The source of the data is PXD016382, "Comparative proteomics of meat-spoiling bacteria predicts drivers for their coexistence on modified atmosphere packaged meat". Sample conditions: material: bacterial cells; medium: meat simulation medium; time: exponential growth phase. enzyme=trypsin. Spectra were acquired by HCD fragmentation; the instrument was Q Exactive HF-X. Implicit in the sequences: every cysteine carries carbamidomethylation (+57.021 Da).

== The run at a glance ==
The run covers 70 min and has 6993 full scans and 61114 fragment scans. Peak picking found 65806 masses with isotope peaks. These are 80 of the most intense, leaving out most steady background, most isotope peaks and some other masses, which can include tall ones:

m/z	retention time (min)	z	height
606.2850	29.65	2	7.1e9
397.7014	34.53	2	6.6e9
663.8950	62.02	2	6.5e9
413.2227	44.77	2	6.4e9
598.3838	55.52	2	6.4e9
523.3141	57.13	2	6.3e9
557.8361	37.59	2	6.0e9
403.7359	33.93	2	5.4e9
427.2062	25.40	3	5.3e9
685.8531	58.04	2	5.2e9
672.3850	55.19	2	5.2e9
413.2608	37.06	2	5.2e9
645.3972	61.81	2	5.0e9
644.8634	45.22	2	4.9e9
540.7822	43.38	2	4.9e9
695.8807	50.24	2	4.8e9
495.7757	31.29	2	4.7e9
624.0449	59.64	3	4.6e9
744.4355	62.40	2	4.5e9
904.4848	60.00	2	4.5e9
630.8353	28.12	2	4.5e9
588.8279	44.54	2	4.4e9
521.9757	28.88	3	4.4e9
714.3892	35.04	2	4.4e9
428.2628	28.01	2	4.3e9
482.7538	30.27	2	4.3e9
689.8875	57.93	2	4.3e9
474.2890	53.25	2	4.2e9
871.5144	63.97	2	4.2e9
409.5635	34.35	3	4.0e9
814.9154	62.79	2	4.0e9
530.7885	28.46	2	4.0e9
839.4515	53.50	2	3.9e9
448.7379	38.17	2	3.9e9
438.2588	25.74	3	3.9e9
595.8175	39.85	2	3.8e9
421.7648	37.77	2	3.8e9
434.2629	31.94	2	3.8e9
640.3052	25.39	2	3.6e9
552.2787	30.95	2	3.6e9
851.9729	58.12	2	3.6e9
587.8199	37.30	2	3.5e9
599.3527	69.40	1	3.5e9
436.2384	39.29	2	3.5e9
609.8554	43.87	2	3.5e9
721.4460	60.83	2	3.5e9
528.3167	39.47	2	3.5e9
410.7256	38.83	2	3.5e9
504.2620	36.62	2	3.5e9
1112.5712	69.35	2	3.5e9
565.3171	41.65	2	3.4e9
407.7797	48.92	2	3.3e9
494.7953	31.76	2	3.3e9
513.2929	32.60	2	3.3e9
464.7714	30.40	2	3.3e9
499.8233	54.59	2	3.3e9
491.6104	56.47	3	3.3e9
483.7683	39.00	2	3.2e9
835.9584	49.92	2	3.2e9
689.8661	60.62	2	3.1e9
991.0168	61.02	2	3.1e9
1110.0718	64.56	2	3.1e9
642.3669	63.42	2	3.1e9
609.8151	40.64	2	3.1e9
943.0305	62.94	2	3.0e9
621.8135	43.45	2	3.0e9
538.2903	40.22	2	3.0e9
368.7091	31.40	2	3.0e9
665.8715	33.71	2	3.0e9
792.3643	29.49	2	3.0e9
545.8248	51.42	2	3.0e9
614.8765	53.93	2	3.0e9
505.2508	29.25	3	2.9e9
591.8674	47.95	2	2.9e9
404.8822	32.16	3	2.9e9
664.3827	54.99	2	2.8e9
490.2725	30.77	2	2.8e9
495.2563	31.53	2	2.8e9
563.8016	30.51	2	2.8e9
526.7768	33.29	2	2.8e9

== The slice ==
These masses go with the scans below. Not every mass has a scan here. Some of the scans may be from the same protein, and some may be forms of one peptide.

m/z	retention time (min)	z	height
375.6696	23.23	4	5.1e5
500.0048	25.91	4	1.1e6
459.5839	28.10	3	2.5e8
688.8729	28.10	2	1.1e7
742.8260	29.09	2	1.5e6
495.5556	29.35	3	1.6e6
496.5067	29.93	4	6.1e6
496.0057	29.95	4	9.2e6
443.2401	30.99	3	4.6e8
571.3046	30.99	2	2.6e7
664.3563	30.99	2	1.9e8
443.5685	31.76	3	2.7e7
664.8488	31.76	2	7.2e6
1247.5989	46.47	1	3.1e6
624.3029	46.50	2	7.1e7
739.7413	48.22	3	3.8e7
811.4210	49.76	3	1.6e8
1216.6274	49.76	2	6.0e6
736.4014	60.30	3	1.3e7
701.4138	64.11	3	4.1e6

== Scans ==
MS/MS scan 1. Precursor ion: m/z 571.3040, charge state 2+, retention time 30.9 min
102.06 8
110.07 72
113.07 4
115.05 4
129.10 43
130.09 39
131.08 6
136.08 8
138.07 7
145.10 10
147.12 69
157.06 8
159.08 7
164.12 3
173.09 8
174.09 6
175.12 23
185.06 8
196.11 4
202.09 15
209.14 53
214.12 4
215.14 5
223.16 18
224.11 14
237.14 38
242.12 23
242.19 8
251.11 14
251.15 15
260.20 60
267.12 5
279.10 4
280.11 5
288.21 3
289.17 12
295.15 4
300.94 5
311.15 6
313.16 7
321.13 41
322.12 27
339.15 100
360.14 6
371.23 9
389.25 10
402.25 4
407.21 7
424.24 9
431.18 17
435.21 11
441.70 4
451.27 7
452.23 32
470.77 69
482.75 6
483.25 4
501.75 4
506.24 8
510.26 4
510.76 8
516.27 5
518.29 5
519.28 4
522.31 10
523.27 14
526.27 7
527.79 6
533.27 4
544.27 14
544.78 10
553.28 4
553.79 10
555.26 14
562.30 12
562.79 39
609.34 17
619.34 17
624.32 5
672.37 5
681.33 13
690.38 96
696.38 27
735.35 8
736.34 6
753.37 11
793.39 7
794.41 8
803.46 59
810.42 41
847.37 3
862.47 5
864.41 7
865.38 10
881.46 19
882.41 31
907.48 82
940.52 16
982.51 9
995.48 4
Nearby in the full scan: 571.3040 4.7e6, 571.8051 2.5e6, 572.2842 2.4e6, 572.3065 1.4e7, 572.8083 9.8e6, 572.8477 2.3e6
What each peak is: {"147.12": "y1 +K", "260.20": "y2 +I", "389.25": "y3 +E", "518.29": "y4 +E", "619.34": "y5 +T", "690.38": "y6 +A", "803.46": "y7 +I", "940.52": "y8 +H", "470.77": "y8^2+", "527.79": "y9^2+ +N", "202.09": "b2 +SN", "339.15": "b3 +H", "452.23": "b4 +I", "523.27": "b5 +A", "624.32": "b6 +T", "753.37": "b7 +E", "882.41": "b8 +E", "129.10": "y1-H2O", "130.09": "y1-NH3", "242.19": "y2-H2O", "371.23": "y3-H2O", "672.37": "y6-H2O", "519.28": "y9-NH3^2+", "185.06": "b2-NH3", "321.13": "b3-H2O", "322.12": "b3-NH3", "435.21": "b4-NH3", "506.24": "b5-NH3", "735.35": "b7-H2O", "736.34": "b7-NH3", "865.38": "b8-NH3", "174.09": "a2", "311.15": "a3", "424.24": "a4", "562.30": "p-H2O^2+", "562.79": "p-NH3^2+", "145.10": "internal AT-CO", "173.09": "internal AT", "223.16": "internal HI-CO", "251.15": "internal HI", "360.14": "internal TEE", "431.18": "internal ATEE", "102.06": "immonium E", "110.07": "immonium H"}
Best candidate: SNHIATEEIK
ID confidence: 99%
Source protein: DhaL domain-containing protein (CKN69_10815, A0A2R8A0M3)

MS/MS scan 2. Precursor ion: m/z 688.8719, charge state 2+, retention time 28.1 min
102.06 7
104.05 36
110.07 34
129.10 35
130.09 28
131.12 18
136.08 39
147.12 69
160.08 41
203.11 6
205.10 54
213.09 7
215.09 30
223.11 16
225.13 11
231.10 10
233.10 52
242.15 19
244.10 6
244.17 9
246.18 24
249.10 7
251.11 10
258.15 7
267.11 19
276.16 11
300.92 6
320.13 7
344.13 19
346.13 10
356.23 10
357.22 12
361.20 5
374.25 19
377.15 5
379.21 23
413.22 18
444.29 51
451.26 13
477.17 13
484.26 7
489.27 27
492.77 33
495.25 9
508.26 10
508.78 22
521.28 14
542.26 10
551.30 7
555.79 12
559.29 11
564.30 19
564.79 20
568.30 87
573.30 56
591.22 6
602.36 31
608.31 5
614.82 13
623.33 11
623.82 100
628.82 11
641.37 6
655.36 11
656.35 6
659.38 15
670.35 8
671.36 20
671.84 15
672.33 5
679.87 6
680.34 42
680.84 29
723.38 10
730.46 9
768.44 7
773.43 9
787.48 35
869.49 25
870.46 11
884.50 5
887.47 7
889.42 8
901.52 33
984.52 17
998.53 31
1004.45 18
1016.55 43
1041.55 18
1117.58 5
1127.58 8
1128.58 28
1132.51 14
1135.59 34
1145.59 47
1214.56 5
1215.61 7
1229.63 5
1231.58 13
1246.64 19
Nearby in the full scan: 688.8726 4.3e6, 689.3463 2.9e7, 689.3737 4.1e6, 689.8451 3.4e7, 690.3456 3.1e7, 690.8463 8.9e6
What each peak is: {"147.12": "y1 +K", "276.16": "y2 +E", "413.22": "y3 +H", "542.26": "y4 +E", "655.36": "y5 +L", "768.44": "y6 +I", "869.49": "y7 +T", "998.53": "y8 +E", "1135.59": "y9 +H", "568.30": "y9^2+", "242.15": "b2 +LQ", "379.21": "b3 +H", "508.26": "b4 +E", "551.30": "b9^2+", "129.10": "y1-H2O", "130.09": "y1-NH3", "258.15": "y2-H2O", "1117.58": "y9-H2O", "559.29": "y9-H2O^2+", "623.33": "y10-H2O^2+", "225.13": "b2-NH3", "361.20": "b3-H2O", "679.87": "p-H2O^2+", "102.06": "immonium E", "110.07": "immonium H"}
Best candidate: LQHETILEHEK
ID confidence: 99%
Source protein: DhaL domain-containing protein (CKN69_10815, A0A2R8A0M3)
Likely interfering peptide: YSSGPNNSQPSIK (2+), giving b2 251.11, y4 444.29, y6 659.38, y7 773.43, y8 887.47, y9 984.52, y10 1041.55, y11 1128.58, y12 1215.61

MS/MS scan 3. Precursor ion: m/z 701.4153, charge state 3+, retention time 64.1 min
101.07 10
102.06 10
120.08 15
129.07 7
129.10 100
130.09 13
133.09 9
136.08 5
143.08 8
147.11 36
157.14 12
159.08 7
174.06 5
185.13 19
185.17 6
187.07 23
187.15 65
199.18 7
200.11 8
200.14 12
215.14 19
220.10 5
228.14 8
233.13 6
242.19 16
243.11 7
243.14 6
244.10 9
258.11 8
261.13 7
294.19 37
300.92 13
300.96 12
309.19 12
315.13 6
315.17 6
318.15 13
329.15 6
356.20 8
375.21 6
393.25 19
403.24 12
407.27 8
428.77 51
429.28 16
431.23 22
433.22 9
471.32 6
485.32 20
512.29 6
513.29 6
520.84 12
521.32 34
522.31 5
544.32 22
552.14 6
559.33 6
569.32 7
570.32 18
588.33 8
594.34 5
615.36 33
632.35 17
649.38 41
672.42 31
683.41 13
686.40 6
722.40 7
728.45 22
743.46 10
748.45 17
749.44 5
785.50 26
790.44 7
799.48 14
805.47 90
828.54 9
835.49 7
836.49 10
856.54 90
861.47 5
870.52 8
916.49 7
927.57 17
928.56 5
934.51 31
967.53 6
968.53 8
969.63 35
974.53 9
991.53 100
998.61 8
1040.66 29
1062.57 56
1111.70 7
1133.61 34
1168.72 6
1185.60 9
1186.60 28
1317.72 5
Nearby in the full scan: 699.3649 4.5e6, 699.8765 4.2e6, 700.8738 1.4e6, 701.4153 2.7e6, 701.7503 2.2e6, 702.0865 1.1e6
What each peak is: {"147.11": "y1 +K", "294.19": "y2 +F", "407.27": "y3 +L", "521.32": "y4 +N", "649.38": "y5 +Q", "748.45": "y6 +V", "805.47": "y7 +G", "403.24": "y7^2+", "934.51": "y8 +E", "991.53": "y9 +G", "1062.57": "y10 +A", "1133.61": "y11 +A", "242.19": "b2 +KI", "559.33": "b5 +PYG", "672.42": "b6 +I", "785.50": "b7 +I", "393.25": "b7^2+", "856.54": "b8 +A", "428.77": "b8^2+", "969.63": "b9 +I", "485.32": "b9^2+", "1040.66": "b10 +A", "520.84": "b10^2+", "1111.70": "b11 +A", "1168.72": "b12 +G", "129.10": "y1-H2O", "130.09": "y1-NH3", "632.35": "y5-NH3", "828.54": "a8", "129.07": "internal AG", "143.08": "internal AA", "157.14": "internal IA-CO", "159.08": "internal GE-CO", "185.13": "internal IA", "187.07": "internal GE", "200.11": "internal AAG", "200.14": "internal VQ-CO", "228.14": "internal VQ", "233.13": "internal PY-CO", "243.11": "internal QN", "244.10": "internal GEG", "258.11": "internal AGE", "261.13": "internal PY", "315.13": "internal AGEG", "318.15": "internal PYG", "329.15": "internal AAGE", "356.20": "internal QNL", "431.23": "internal IPYG", "544.32": "internal PYGII", "615.36": "internal PYGIIA", "101.07": "immonium Q", "102.06": "immonium E", "120.08": "immonium F", "136.08": "immonium Y"}
Best candidate: KIPYGIIAIAAGEGVQNLFK
ID confidence: 99%
Source protein: DhaL domain-containing protein (CKN69_10815, A0A2R8A0M3)

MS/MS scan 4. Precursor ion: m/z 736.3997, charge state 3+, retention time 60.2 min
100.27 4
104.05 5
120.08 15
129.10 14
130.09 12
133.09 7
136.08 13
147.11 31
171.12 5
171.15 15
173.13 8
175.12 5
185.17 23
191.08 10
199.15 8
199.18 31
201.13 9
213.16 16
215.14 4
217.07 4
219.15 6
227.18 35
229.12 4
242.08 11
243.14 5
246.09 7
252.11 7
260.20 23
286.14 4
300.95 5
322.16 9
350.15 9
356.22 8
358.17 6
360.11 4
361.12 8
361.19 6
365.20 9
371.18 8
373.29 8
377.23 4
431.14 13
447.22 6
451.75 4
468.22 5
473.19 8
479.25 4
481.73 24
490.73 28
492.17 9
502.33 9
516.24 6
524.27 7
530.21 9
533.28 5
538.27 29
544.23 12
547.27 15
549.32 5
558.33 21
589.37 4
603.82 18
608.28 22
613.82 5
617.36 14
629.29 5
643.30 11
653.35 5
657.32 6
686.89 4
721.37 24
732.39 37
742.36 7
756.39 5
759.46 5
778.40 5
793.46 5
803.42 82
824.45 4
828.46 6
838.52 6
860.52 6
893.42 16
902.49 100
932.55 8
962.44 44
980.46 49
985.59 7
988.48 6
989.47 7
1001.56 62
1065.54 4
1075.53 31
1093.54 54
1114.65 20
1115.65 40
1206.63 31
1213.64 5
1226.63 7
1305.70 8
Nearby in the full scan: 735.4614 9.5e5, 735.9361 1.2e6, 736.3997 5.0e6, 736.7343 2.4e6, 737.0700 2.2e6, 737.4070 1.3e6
What each peak is: {"147.11": "y1 +K", "260.20": "y2 +I", "373.29": "y3 +I", "502.33": "y4 +E", "617.36": "y5 +D", "732.39": "y6 +D", "803.42": "y7 +A", "902.49": "y8 +V", "451.75": "y8^2+", "1001.56": "y9 +V", "1114.65": "y10 +L", "252.11": "b2 +NH", "365.20": "b3 +L", "479.25": "b4 +N", "608.28": "b5 +E", "721.37": "b6 +I", "361.19": "b6^2+", "778.40": "b7 +G", "893.42": "b8 +D", "447.22": "b8^2+", "980.46": "b9 +S", "490.73": "b9^2+", "1093.54": "b10 +L", "547.27": "b10^2+", "1206.63": "b11 +L", "603.82": "b11^2+", "1305.70": "b12 +V", "653.35": "b12^2+", "129.10": "y1-H2O", "130.09": "y1-NH3", "962.44": "b9-H2O", "481.73": "b9-H2O^2+", "1075.53": "b10-H2O", "538.27": "b10-H2O^2+", "1065.54": "a10", "171.12": "internal IG", "171.15": "internal VV-CO", "173.13": "internal SL-CO", "185.17": "internal LV-CO", "199.15": "internal VV", "199.18": "internal LL-CO", "201.13": "internal SL", "213.16": "internal LV", "215.14": "internal EI-CO", "227.18": "internal LL", "243.14": "internal EI", "286.14": "internal IGD", "356.22": "internal EII", "358.17": "internal DEI", "360.11": "internal DDE", "431.14": "internal ADDE", "473.19": "internal DDEI"}
Best candidate: NHLNEIGDSLLVVADDEIIK
ID confidence: 99%
Source protein: DhaL domain-containing protein (CKN69_10815, A0A2R8A0M3)

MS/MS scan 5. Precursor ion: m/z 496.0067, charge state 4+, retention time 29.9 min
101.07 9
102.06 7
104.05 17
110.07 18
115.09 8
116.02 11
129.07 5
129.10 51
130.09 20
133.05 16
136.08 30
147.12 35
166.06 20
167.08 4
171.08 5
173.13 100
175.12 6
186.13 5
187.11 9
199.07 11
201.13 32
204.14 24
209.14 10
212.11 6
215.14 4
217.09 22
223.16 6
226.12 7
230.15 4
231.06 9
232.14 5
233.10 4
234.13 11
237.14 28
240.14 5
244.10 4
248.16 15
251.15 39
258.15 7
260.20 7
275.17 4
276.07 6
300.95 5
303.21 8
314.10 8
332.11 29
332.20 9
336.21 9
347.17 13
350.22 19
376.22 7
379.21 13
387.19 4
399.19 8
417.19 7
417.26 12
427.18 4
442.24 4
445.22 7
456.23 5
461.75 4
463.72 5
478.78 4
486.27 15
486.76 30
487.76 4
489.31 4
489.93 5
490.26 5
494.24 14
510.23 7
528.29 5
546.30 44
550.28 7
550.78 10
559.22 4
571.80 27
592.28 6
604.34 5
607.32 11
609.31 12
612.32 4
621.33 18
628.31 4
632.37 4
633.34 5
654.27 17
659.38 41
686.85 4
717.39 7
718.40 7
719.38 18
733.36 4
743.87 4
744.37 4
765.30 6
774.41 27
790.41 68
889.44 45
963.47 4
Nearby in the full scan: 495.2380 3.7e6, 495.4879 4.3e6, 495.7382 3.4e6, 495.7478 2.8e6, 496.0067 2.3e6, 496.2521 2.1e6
What each peak is: {"147.12": "y1 +K", "275.17": "y2 +Q", "332.20": "y3 +G", "609.31": "y5 +NY", "237.14": "b2 +VH", "336.21": "b3 +V", "571.80": "b10^2+", "621.33": "b11^2+ +V", "686.85": "b12^2+ +M", "743.87": "b13^2+ +N", "129.10": "y1-H2O", "130.09": "y1-NH3", "258.15": "y2-NH3", "592.28": "y5-NH3", "612.32": "b11-H2O^2+", "209.14": "a2", "101.07": "immonium Q", "102.06": "immonium E", "104.05": "immonium M", "110.07": "immonium H", "136.08": "immonium Y", "744.37": "b13^2+ iso1"}
Best candidate: VHVHTERPGEVMNYGQK
ID confidence: 99%
Source protein: DhaL domain-containing protein (CKN69_10815, A0A2R8A0M3)

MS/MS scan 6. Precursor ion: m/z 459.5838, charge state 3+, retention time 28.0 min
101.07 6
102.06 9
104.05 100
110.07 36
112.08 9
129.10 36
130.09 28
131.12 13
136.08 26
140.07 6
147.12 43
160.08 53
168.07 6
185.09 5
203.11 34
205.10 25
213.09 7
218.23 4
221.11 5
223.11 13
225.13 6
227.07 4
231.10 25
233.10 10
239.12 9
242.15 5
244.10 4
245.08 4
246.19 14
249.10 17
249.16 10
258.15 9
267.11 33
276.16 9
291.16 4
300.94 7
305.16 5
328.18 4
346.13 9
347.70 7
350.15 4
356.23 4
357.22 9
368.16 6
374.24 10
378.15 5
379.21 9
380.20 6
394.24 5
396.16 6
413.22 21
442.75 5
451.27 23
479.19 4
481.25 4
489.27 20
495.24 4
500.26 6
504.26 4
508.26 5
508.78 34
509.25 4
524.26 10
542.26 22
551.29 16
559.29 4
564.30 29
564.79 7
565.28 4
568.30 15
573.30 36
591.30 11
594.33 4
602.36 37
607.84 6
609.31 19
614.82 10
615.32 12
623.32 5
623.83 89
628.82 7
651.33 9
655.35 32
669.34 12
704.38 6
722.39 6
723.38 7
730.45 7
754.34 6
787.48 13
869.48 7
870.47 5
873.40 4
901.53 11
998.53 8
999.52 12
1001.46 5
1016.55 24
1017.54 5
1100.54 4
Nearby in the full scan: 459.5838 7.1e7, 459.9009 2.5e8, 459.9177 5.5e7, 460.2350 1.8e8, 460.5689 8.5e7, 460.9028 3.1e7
Same neutral mass as scan 2, at another charge and at about the same time. The peaks in common include scan 2's y1, y2, y3, y4, y5, y7, y8 and y9^2+.
What each peak is: {"147.12": "y1 +K", "276.16": "y2 +E", "413.22": "y3 +H", "542.26": "y4 +E", "655.35": "y5 +L", "328.18": "y5^2+", "869.48": "y7 +TI", "998.53": "y8 +E", "568.30": "y9^2+ +H", "242.15": "b2 +LQ", "379.21": "b3 +H", "508.26": "b4 +E", "609.31": "b5 +T", "305.16": "b5^2+", "722.39": "b6 +I", "551.29": "b9^2+ +LEH", "129.10": "y1-H2O", "130.09": "y1-NH3", "258.15": "y2-H2O", "524.26": "y4-H2O", "559.29": "y9-H2O^2+", "623.32": "y10-H2O^2+", "225.13": "b2-NH3", "591.30": "b5-H2O", "704.38": "b6-H2O", "350.15": "internal HET-H2O", "368.16": "internal HET", "378.15": "internal EHE-H2O", "380.20": "internal LEH", "396.16": "internal EHE", "481.25": "internal HETI", "101.07": "immonium Q", "102.06": "immonium E", "110.07": "immonium H"}
Best candidate: LQHETILEHEK
ID confidence: 99%
Source protein: DhaL domain-containing protein (CKN69_10815, A0A2R8A0M3)
Likely interfering peptide: MTEDNGKLDQVK (3+), giving b2 233.10, y2 246.19, y3 374.24, y4 489.27, y5 602.36, y6 730.45, y7 787.48, y9 1016.55

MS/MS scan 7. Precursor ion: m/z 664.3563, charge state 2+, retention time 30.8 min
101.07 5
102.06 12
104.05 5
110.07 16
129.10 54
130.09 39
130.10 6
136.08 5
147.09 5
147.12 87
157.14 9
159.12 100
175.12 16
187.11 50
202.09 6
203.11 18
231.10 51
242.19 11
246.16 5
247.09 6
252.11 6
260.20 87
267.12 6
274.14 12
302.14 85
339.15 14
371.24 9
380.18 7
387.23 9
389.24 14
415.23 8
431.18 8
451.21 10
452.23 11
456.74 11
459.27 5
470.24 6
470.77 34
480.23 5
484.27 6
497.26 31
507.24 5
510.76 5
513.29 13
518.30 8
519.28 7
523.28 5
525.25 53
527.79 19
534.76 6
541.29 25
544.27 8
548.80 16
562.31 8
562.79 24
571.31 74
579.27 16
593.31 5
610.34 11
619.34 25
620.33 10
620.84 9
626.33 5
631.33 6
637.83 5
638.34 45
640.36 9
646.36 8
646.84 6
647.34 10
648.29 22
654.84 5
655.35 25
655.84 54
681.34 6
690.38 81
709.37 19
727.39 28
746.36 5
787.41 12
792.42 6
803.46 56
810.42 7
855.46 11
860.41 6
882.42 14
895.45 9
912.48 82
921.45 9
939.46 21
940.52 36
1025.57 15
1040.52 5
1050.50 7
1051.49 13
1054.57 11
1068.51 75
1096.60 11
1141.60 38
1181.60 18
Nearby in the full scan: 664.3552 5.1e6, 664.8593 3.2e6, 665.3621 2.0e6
Against scan 1, the neutral mass is about 186.10 Da heavier. The two peak together, so the shorter may have broken off the longer in the ion source. Recurring here: that scan's y2, y3, y5, y6, y7, y8, y8^2+ and y9^2+. Moved by the same mass: scan 1's b3 to 525.25 (b5 here), b4 to 638.34 (b6 here), b5 to 709.37 (b7 here), b6 to 810.42 (b8 here), b7 to 939.46 (b9 here).
What each peak is: {"147.12": "y1 +K", "260.20": "y2 +I", "389.24": "y3 +E", "619.34": "y5 +TE", "690.38": "y6 +A", "803.46": "y7 +I", "940.52": "y8 +H", "470.77": "y8^2+", "1054.57": "y9 +N", "527.79": "y9^2+", "1141.60": "y10 +S", "571.31": "y10^2+", "620.84": "y11^2+ +V", "187.11": "b2 +SV", "274.14": "b3 +S", "525.25": "b5 +NH", "638.34": "b6 +I", "709.37": "b7 +A", "810.42": "b8 +T", "939.46": "b9 +E", "470.24": "b9^2+", "1068.51": "b10 +E", "534.76": "b10^2+", "1181.60": "b11 +I", "129.10": "y1-H2O", "130.09": "y1-NH3", "242.19": "y2-H2O", "371.24": "y3-H2O", "519.28": "y9-NH3^2+", "562.79": "y10-NH3^2+", "507.24": "b5-H2O", "620.33": "b6-H2O", "792.42": "b8-H2O", "921.45": "b9-H2O", "1050.50": "b10-H2O", "1051.49": "b10-NH3", "159.12": "a2", "497.26": "a5", "1040.52": "a10", "655.35": "p-H2O^2+", "655.84": "p-NH3^2+", "202.09": "internal SN", "203.11": "internal TE-CO", "231.10": "internal TE", "252.11": "internal NH", "302.14": "internal ATE", "339.15": "internal SNH", "415.23": "internal IATE", "431.18": "internal ATEE", "452.23": "internal SNHI", "102.06": "immonium E", "110.07": "immonium H"}
Best candidate: SVSNHIATEEIK
ID confidence: 99%
Source protein: DhaL domain-containing protein (CKN69_10815, A0A2R8A0M3)

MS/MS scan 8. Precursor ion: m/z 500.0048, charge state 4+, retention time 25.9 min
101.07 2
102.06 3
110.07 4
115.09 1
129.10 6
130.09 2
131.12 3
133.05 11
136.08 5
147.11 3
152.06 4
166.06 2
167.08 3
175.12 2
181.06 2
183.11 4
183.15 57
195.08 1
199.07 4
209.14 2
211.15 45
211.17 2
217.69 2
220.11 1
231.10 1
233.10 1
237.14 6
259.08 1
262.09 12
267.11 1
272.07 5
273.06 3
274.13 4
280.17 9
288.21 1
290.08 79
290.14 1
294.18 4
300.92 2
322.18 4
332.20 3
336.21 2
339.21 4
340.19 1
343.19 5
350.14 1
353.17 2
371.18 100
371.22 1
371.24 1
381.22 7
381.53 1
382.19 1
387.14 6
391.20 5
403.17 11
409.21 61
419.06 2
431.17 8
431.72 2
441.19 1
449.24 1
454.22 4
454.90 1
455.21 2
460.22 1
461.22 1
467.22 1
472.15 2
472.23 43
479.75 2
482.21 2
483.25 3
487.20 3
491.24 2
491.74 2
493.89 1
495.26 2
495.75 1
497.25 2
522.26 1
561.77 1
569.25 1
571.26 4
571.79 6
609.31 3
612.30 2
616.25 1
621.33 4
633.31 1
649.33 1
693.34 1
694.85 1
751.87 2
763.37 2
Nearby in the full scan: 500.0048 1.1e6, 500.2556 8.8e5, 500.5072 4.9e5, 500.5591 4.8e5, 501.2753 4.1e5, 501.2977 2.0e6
Relative to scan 5, the neutral mass is about 15.99 Da heavier. Recurring here: scan 5's b2, b3, b10^2+, b11^2+, y1, y3 and y5. Moved by the same mass, divided by the ion's charge: scan 5's b12^2+ to 694.85, b13^2+ to 751.87.
What each peak is: {"147.11": "y1 +K", "332.20": "y3 +GQ", "495.26": "y4 +Y", "609.31": "y5 +N", "633.31": "y16^3+", "237.14": "b2 +VH", "336.21": "b3 +V", "571.79": "b10^2+", "381.53": "b10^3+", "621.33": "b11^2+ +V", "694.85": "b12^2+ +M(ox)", "751.87": "b13^2+ +N", "129.10": "y1-H2O", "130.09": "y1-NH3", "209.14": "a2", "101.07": "immonium Q", "102.06": "immonium E", "110.07": "immonium H", "136.08": "immonium Y"}
Best candidate: VHVHTERPGEVM(ox)NYGQK
ID confidence: 90%
Source protein: DhaL domain-containing protein (CKN69_10815, A0A2R8A0M3)

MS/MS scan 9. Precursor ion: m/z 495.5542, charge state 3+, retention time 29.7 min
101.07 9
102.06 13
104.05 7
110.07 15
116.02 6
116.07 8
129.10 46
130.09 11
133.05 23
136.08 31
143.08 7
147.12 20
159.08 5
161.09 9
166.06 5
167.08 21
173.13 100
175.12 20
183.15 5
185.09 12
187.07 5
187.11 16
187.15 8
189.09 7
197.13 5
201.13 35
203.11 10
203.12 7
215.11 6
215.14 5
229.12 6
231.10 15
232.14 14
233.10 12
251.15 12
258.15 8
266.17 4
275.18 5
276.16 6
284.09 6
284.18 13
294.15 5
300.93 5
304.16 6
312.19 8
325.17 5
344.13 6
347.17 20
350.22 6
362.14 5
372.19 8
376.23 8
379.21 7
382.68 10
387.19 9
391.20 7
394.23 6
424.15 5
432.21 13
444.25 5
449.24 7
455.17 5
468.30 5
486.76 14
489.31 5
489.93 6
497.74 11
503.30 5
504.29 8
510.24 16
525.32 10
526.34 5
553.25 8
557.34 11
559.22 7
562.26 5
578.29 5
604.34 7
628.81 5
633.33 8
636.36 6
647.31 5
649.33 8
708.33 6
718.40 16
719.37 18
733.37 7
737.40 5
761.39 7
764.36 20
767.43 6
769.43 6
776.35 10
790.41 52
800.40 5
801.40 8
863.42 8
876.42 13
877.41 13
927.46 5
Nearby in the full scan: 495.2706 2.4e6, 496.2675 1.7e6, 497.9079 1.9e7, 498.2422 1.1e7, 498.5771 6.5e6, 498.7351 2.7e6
What each peak is: {"175.12": "y1 +R", "312.19": "y2 +H", "449.24": "y3 +H", "578.29": "y4 +E", "649.33": "y5 +A", "325.17": "y5^2+", "764.36": "y6 +N(deam)", "382.68": "y6^2+", "863.42": "y7 +V", "432.21": "y7^2+", "497.74": "y8^2+ +M", "562.26": "y9^2+ +E", "362.14": "b3 +EMT", "553.25": "y9-H2O^2+", "344.13": "b3-H2O", "102.06": "a1", "233.10": "a2", "104.05": "immonium M", "110.07": "immonium H"}
Best candidate: EMTEMVN(deam)AEHHR
ID confidence: 95%
Source protein: DhaL domain-containing protein (CKN69_10815, A0A2R8A0M3)

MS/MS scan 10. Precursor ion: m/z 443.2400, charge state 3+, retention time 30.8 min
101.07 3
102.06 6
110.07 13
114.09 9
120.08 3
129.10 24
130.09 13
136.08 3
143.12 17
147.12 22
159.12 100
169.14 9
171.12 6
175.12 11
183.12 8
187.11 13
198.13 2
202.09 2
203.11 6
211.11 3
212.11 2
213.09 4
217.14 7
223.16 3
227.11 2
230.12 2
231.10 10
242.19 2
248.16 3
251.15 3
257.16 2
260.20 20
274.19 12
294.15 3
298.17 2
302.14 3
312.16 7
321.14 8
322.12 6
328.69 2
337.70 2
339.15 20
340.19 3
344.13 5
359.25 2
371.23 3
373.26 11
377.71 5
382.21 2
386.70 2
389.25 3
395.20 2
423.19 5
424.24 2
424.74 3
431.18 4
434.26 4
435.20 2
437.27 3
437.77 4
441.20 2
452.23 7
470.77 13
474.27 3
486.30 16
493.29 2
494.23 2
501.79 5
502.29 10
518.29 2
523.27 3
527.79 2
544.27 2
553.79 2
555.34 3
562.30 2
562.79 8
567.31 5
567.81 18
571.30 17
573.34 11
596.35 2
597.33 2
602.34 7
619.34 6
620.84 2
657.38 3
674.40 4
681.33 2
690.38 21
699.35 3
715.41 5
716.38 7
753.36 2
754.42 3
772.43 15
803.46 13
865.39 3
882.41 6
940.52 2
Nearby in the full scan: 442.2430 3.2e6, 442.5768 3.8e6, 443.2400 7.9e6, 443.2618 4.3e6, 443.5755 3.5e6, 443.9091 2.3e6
The same neutral mass as scan 7, at another charge and at about the same time. The peaks in common include scan 7's y5, y6, y7, y8, y8^2+, y9^2+, y10^2+ and y11^2+.
What each peak is: {"147.12": "y1 +K", "260.20": "y2 +I", "389.25": "y3 +E", "518.29": "y4 +E", "619.34": "y5 +T", "690.38": "y6 +A", "803.46": "y7 +I", "940.52": "y8 +H", "470.77": "y8^2+", "527.79": "y9^2+ +N", "571.30": "y10^2+ +S", "620.84": "y11^2+ +V", "187.11": "b2 +SV", "129.10": "y1-H2O", "130.09": "y1-NH3", "242.19": "y2-H2O", "371.23": "y3-H2O", "562.30": "y10-H2O^2+", "562.79": "y10-NH3^2+", "159.12": "a2", "302.14": "internal ATE", "321.14": "internal SNH-H2O", "339.15": "internal SNH", "431.18": "internal ATEE", "452.23": "internal SNHI", "102.06": "immonium E", "110.07": "immonium H"}
Best candidate: SVSNHIATEEIK
ID confidence: 99%
Source protein: DhaL domain-containing protein (CKN69_10815, A0A2R8A0M3)

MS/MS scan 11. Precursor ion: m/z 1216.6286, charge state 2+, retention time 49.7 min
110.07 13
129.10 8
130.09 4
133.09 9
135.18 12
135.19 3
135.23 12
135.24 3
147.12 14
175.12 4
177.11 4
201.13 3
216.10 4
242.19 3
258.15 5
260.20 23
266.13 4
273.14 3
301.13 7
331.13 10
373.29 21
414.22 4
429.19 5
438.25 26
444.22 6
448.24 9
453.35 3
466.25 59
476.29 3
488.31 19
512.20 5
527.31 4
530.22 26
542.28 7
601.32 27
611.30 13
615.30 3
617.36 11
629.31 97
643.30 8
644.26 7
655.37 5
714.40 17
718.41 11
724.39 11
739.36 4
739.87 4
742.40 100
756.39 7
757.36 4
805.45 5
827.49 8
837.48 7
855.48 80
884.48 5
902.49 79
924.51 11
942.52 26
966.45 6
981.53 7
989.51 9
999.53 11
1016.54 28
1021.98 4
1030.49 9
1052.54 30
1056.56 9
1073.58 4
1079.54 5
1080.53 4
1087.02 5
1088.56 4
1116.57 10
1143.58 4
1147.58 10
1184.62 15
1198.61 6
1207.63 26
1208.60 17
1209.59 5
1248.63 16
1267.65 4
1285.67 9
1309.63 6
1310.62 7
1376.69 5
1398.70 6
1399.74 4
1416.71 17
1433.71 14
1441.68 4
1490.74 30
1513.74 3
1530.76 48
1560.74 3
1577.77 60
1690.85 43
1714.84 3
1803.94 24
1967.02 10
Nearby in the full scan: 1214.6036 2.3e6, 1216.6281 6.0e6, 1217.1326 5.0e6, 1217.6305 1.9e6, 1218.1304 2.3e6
What each peak is: {"147.12": "y1 +K", "260.20": "y2 +L", "373.29": "y3 +I", "488.31": "y4 +D", "617.36": "y5 +E", "718.41": "y6 +T", "902.49": "y8 +PS", "1016.54": "y9 +N", "1147.58": "y10 +M", "1248.63": "y11 +T", "1376.69": "y12 +Q", "1433.71": "y13 +G", "1490.74": "y14 +G", "1577.77": "y15 +S", "1690.85": "y16 +I", "1803.94": "y17 +I", "1967.02": "y18 +Y", "1052.54": "y19^2+ +H", "1116.57": "y21^2+ +GA", "201.13": "b2 +SL", "258.15": "b3 +G", "466.25": "b5 +AH", "629.31": "b6 +Y", "742.40": "b7 +I", "855.48": "b8 +I", "942.52": "b9 +S", "999.53": "b10 +G", "1056.56": "b11 +G", "1184.62": "b12 +Q", "1285.67": "b13 +T", "1416.71": "b14 +M", "1530.76": "b15 +N", "1714.84": "b17 +PS", "1030.49": "b20^2+ +TED", "1087.02": "b21^2+ +I", "1143.58": "b22^2+ +L", "129.10": "y1-H2O", "130.09": "y1-NH3", "242.19": "y2-H2O", "884.48": "y8-H2O", "1560.74": "y15-NH3", "1079.54": "y20-NH3^2+", "448.24": "b5-H2O", "611.30": "b6-H2O", "724.39": "b7-H2O", "837.48": "b8-H2O", "924.51": "b9-H2O", "981.53": "b10-H2O", "1267.65": "b13-H2O", "1398.70": "b14-H2O", "1513.74": "b15-NH3", "757.36": "b15-NH3^2+", "1021.98": "b20-NH3^2+", "438.25": "a5", "601.32": "a6", "714.40": "a7", "827.49": "a8", "1207.63": "p-H2O^2+", "266.13": "internal GAH", "273.14": "internal HY-CO", "301.13": "internal HY", "414.22": "internal HYI", "429.19": "internal GAHY", "527.31": "internal HYII", "530.22": "internal PSTED", "643.30": "internal PSTEDI", "110.07": "immonium H"}
Best candidate: SLGAHYIISGGQTMNPSTEDILK
ID confidence: 99%
Source protein: DhaL domain-containing protein (CKN69_10815, A0A2R8A0M3)

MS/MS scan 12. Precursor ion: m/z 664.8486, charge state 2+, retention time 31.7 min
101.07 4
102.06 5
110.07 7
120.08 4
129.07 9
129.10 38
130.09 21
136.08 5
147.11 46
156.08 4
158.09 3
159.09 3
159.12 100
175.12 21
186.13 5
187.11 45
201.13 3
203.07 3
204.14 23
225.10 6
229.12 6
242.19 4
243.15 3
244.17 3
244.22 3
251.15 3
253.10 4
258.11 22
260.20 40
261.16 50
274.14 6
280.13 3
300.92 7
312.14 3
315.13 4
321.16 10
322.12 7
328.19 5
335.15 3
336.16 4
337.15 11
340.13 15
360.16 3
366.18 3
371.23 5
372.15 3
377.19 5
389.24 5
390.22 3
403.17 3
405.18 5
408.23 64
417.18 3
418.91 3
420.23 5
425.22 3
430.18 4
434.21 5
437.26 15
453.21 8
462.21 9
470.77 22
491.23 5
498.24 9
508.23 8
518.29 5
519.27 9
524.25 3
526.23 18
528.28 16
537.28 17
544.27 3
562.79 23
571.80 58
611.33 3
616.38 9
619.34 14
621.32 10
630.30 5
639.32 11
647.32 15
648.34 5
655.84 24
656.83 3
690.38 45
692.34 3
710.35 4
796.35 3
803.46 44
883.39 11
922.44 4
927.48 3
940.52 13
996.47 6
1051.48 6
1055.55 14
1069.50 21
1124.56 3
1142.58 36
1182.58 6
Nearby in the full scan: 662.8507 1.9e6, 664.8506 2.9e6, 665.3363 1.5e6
Compared with scan 10, the neutral mass is about 0.98 Da heavier. Shared peaks include scan 10's y2, y3, y4, y5, y6, y7, y8 and y8^2+. Shifted by that mass, divided by the ion's charge: scan 10's y9^2+ to 528.28, y10^2+ to 571.80.
What each peak is: {"147.11": "y1 +K", "260.20": "y2 +I", "389.24": "y3 +E", "518.29": "y4 +E", "619.34": "y5 +T", "690.38": "y6 +A", "803.46": "y7 +I", "940.52": "y8 +H", "470.77": "y8^2+", "1055.55": "y9 +N(deam)", "528.28": "y9^2+", "1142.58": "y10 +S", "571.80": "y10^2+", "187.11": "b2 +SV", "274.14": "b3 +S", "526.23": "b5 +N(deam)H", "639.32": "b6 +I", "710.35": "b7 +A", "1069.50": "b10 +TEE", "1182.58": "b11 +I", "129.10": "y1-H2O", "130.09": "y1-NH3", "242.19": "y2-H2O", "371.23": "y3-H2O", "519.27": "y9-H2O^2+", "562.79": "y10-H2O^2+", "508.23": "b5-H2O", "922.44": "b9-H2O", "1051.48": "b10-H2O", "159.12": "a2", "498.24": "a5", "611.33": "a6", "655.84": "p-H2O^2+", "203.07": "internal SN(deam)", "225.10": "internal N(deam)H-CO", "251.15": "internal HI", "253.10": "internal N(deam)H", "322.12": "internal SN(deam)H-H2O", "340.13": "internal SN(deam)H", "366.18": "internal N(deam)HI", "453.21": "internal SN(deam)HI", "102.06": "immonium E", "110.07": "immonium H"}
Best candidate: SVSN(deam)HIATEEIK
ID confidence: 99%
Source protein: DhaL domain-containing protein (CKN69_10815, A0A2R8A0M3)

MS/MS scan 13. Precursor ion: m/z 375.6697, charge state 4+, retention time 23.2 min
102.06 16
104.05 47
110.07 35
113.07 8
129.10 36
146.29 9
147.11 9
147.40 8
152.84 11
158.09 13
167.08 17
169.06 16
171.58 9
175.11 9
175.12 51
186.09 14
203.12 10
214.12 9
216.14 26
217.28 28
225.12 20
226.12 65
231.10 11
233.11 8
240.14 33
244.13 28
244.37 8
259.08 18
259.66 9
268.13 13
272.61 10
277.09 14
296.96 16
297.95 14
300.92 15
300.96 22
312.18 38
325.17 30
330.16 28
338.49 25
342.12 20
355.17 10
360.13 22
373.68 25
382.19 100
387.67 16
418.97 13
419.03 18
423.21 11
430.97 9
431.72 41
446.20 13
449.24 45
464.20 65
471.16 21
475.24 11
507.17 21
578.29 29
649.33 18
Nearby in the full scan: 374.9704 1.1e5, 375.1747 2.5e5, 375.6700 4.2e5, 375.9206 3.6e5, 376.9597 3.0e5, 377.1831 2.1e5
Against scan 9, the neutral mass is about 15.01 Da heavier. The peaks in common include that scan's y1, y2, y3, y4, y5 and y5^2+.
What each peak is: {"175.12": "y1 +R", "312.18": "y2 +H", "449.24": "y3 +H", "225.12": "y3^2+", "578.29": "y4 +E", "649.33": "y5 +A", "325.17": "y5^2+", "382.19": "y6^2+ +N", "431.72": "y7^2+ +V", "277.09": "b2 +EM(ox)", "507.17": "b4 +TE", "158.09": "y1-NH3", "373.68": "y6-NH3^2+", "423.21": "y7-NH3^2+", "259.08": "b2-H2O", "360.13": "b3-H2O", "102.06": "a1", "186.09": "internal NA", "214.12": "internal VN", "231.10": "internal TE", "104.05": "immonium M", "110.07": "immonium H"}
Best candidate: EM(ox)TEMVNAEHHR
ID confidence: 95%
Source protein: DhaL domain-containing protein (CKN69_10815, A0A2R8A0M3)

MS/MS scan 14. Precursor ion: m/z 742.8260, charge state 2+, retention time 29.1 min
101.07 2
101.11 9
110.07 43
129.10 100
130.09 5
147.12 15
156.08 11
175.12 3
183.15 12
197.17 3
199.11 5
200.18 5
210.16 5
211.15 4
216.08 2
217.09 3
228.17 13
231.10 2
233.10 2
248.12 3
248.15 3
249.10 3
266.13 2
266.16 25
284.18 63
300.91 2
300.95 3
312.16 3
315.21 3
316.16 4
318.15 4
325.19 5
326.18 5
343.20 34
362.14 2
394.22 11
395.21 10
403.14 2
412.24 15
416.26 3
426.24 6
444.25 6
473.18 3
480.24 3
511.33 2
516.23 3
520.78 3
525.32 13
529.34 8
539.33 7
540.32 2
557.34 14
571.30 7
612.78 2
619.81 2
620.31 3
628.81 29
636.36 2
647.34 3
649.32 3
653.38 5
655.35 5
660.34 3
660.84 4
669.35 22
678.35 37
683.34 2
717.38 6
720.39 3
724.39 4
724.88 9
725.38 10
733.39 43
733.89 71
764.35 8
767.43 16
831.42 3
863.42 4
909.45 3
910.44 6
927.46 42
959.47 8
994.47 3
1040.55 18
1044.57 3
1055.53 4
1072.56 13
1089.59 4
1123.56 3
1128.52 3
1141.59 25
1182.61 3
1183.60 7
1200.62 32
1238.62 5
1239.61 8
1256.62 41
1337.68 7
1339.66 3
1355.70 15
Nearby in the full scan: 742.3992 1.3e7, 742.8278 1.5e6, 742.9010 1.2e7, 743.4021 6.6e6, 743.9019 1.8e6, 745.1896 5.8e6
Same neutral mass as scan 9, in a different charge state. Recurring here: scan 9's b3, y1, y5, y6 and y7.
What each peak is: {"175.12": "y1 +R", "649.32": "y5", "764.35": "y6 +N(deam)", "863.42": "y7 +V", "994.47": "y8 +M", "612.78": "y10^2+ +TE", "362.14": "b3 +EMT", "473.18": "b4-H2O", "233.10": "a2", "110.07": "immonium H"}
Best candidate: EMTEMVN(deam)AEHHR
ID confidence: 50%
Alternative assignments: other (50%)
Source protein: DhaL domain-containing protein (CKN69_10815, A0A2R8A0M3), if the peptide is right

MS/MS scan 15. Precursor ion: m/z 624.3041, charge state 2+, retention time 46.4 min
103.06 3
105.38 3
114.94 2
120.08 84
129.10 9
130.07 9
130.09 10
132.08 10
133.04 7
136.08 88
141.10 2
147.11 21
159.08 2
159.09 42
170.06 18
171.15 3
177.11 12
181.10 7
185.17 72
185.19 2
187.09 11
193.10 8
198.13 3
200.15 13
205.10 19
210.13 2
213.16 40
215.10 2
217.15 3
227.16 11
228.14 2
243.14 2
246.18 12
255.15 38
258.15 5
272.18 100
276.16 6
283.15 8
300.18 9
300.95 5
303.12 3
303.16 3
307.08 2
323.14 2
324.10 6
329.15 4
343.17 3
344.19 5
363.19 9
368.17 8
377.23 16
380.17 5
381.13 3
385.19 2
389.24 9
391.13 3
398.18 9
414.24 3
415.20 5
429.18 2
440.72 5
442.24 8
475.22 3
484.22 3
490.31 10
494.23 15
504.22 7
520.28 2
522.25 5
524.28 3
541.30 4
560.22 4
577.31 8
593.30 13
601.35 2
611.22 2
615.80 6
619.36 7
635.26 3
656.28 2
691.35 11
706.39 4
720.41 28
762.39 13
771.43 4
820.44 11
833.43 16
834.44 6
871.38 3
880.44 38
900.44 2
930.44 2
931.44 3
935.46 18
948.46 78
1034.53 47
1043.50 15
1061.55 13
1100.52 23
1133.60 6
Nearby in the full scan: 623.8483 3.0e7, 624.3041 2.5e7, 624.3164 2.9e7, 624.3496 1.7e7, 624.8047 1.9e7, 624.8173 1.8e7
What each peak is: {"147.11": "y1 +K", "246.18": "y2 +V", "377.23": "y3 +M", "490.31": "y4 +I", "619.36": "y5 +E", "720.41": "y6 +T", "880.44": "y7 +C", "440.72": "y7^2+", "1043.50": "y8 +Y", "522.25": "y8^2+", "1100.52": "y9 +G", "205.10": "b2 +FG", "368.17": "b3 +Y", "871.38": "b7", "129.10": "y1-H2O", "130.09": "y1-NH3", "601.35": "y5-H2O", "187.09": "b2-H2O", "177.11": "a2", "344.19": "internal TEI", "381.13": "internal GYC", "391.13": "internal CTE", "475.22": "internal TEIM", "504.22": "internal CTEI", "120.08": "immonium F", "133.04": "immonium C(cam)", "136.08": "immonium Y"}
Best candidate: FGYCTEIMVK
ID confidence: 99%
Source protein: DhaL domain-containing protein (CKN69_10815, A0A2R8A0M3)
Likely interfering peptide: IVVDNIVMSEK (2+), giving b2 213.16, y2 276.16, y3 363.19, y4 494.23, b5 541.30, y5 593.30, y6 706.39, y7 820.44, y8 935.46, y9 1034.53, y10 1133.60

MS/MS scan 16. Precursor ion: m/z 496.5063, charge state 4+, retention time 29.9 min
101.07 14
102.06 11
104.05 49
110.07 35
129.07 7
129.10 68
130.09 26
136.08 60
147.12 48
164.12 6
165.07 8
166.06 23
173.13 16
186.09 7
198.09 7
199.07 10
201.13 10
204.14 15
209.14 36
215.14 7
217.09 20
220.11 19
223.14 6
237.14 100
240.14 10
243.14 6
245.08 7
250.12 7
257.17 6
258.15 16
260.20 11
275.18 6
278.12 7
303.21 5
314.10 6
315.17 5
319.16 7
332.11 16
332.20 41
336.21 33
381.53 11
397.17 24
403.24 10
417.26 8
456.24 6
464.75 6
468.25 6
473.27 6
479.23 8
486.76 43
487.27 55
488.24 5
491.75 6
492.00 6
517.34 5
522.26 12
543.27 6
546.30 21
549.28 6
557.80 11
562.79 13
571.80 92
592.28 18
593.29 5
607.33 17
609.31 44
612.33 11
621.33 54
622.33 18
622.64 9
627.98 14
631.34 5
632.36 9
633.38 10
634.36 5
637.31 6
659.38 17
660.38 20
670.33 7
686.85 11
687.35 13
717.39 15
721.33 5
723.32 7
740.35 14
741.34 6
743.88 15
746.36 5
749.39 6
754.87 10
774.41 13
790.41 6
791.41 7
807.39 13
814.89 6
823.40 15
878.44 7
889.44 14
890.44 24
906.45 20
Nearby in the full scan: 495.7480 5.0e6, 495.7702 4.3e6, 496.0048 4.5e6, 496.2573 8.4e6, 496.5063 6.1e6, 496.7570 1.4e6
What each peak is: {"147.12": "y1 +K", "275.18": "y2 +Q", "332.20": "y3 +G", "609.31": "y5 +NY", "740.35": "y6 +M", "754.87": "y13^2+", "823.40": "y14^2+ +H", "627.98": "y16^3+ +HV", "237.14": "b2 +VH", "336.21": "b3 +V", "473.27": "b4 +H", "571.80": "b10^2+", "381.53": "b10^3+", "621.33": "b11^2+ +V", "686.85": "b12^2+ +M", "743.88": "b13^2+ +N", "129.10": "y1-H2O", "130.09": "y1-NH3", "257.17": "y2-H2O", "258.15": "y2-NH3", "315.17": "y3-NH3", "592.28": "y5-NH3", "723.32": "y6-NH3", "746.36": "y13-NH3^2+", "814.89": "y14-NH3^2+", "562.79": "b10-H2O^2+", "612.33": "b11-H2O^2+", "209.14": "a2", "491.75": "p-NH3^4+", "186.09": "internal GQ", "250.12": "internal NY-CO", "278.12": "internal NY", "101.07": "immonium Q", "102.06": "immonium E", "104.05": "immonium M", "110.07": "immonium H", "136.08": "immonium Y", "492.00": "p-NH3^4+ iso1", "687.35": "b12^2+ iso1"}
Best candidate: VHVHTERPGEVMNYGQK as its M+2 isotope
ID confidence: 99%
Source protein: DhaL domain-containing protein (CKN69_10815, A0A2R8A0M3)

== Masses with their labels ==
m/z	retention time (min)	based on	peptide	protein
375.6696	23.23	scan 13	EM(ox)TEMVNAEHHR	DhaL domain-containing protein (A0A2R8A0M3)
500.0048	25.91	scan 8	VHVHTERPGEVM(ox)NYGQK	DhaL domain-containing protein (A0A2R8A0M3)
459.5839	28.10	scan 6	LQHETILEHEK	DhaL domain-containing protein (A0A2R8A0M3)
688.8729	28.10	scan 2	LQHETILEHEK	DhaL domain-containing protein (A0A2R8A0M3)
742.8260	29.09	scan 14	EMTEMVN(deam)AEHHR (uncertain)	DhaL domain-containing protein (A0A2R8A0M3), if the peptide is right
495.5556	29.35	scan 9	EMTEMVN(deam)AEHHR	DhaL domain-containing protein (A0A2R8A0M3)
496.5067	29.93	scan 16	VHVHTERPGEVMNYGQK as its M+2 isotope	DhaL domain-containing protein (A0A2R8A0M3)
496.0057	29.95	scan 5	VHVHTERPGEVMNYGQK	DhaL domain-containing protein (A0A2R8A0M3)
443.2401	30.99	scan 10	SVSNHIATEEIK	DhaL domain-containing protein (A0A2R8A0M3)
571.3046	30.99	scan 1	SNHIATEEIK	DhaL domain-containing protein (A0A2R8A0M3)
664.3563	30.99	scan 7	SVSNHIATEEIK	DhaL domain-containing protein (A0A2R8A0M3)
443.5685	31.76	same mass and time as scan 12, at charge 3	SVSN(deam)HIATEEIK	DhaL domain-containing protein (A0A2R8A0M3)
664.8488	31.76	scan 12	SVSN(deam)HIATEEIK	DhaL domain-containing protein (A0A2R8A0M3)
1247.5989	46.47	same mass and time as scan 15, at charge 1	FGYCTEIMVK	DhaL domain-containing protein (A0A2R8A0M3)
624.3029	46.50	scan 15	FGYCTEIMVK	DhaL domain-containing protein (A0A2R8A0M3)
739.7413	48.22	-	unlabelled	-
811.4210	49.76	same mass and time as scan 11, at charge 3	SLGAHYIISGGQTMNPSTEDILK	DhaL domain-containing protein (A0A2R8A0M3)
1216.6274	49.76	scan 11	SLGAHYIISGGQTMNPSTEDILK	DhaL domain-containing protein (A0A2R8A0M3)
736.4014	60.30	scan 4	NHLNEIGDSLLVVADDEIIK	DhaL domain-containing protein (A0A2R8A0M3)
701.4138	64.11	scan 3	KIPYGIIAIAAGEGVQNLFK	DhaL domain-containing protein (A0A2R8A0M3)

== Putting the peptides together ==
- Scans 1, 2, 3, 4, 5, 6, 7, 8, 9, 10, 11, 12, 13, 15 and 16: 9 peptides of DhaL domain-containing protein (CKN69_10815, A0A2R8A0M3). These scans cover residues 219-252, 270-306, 320-330 and 339-381 of its 557 residues. Scan 14 may belong here too.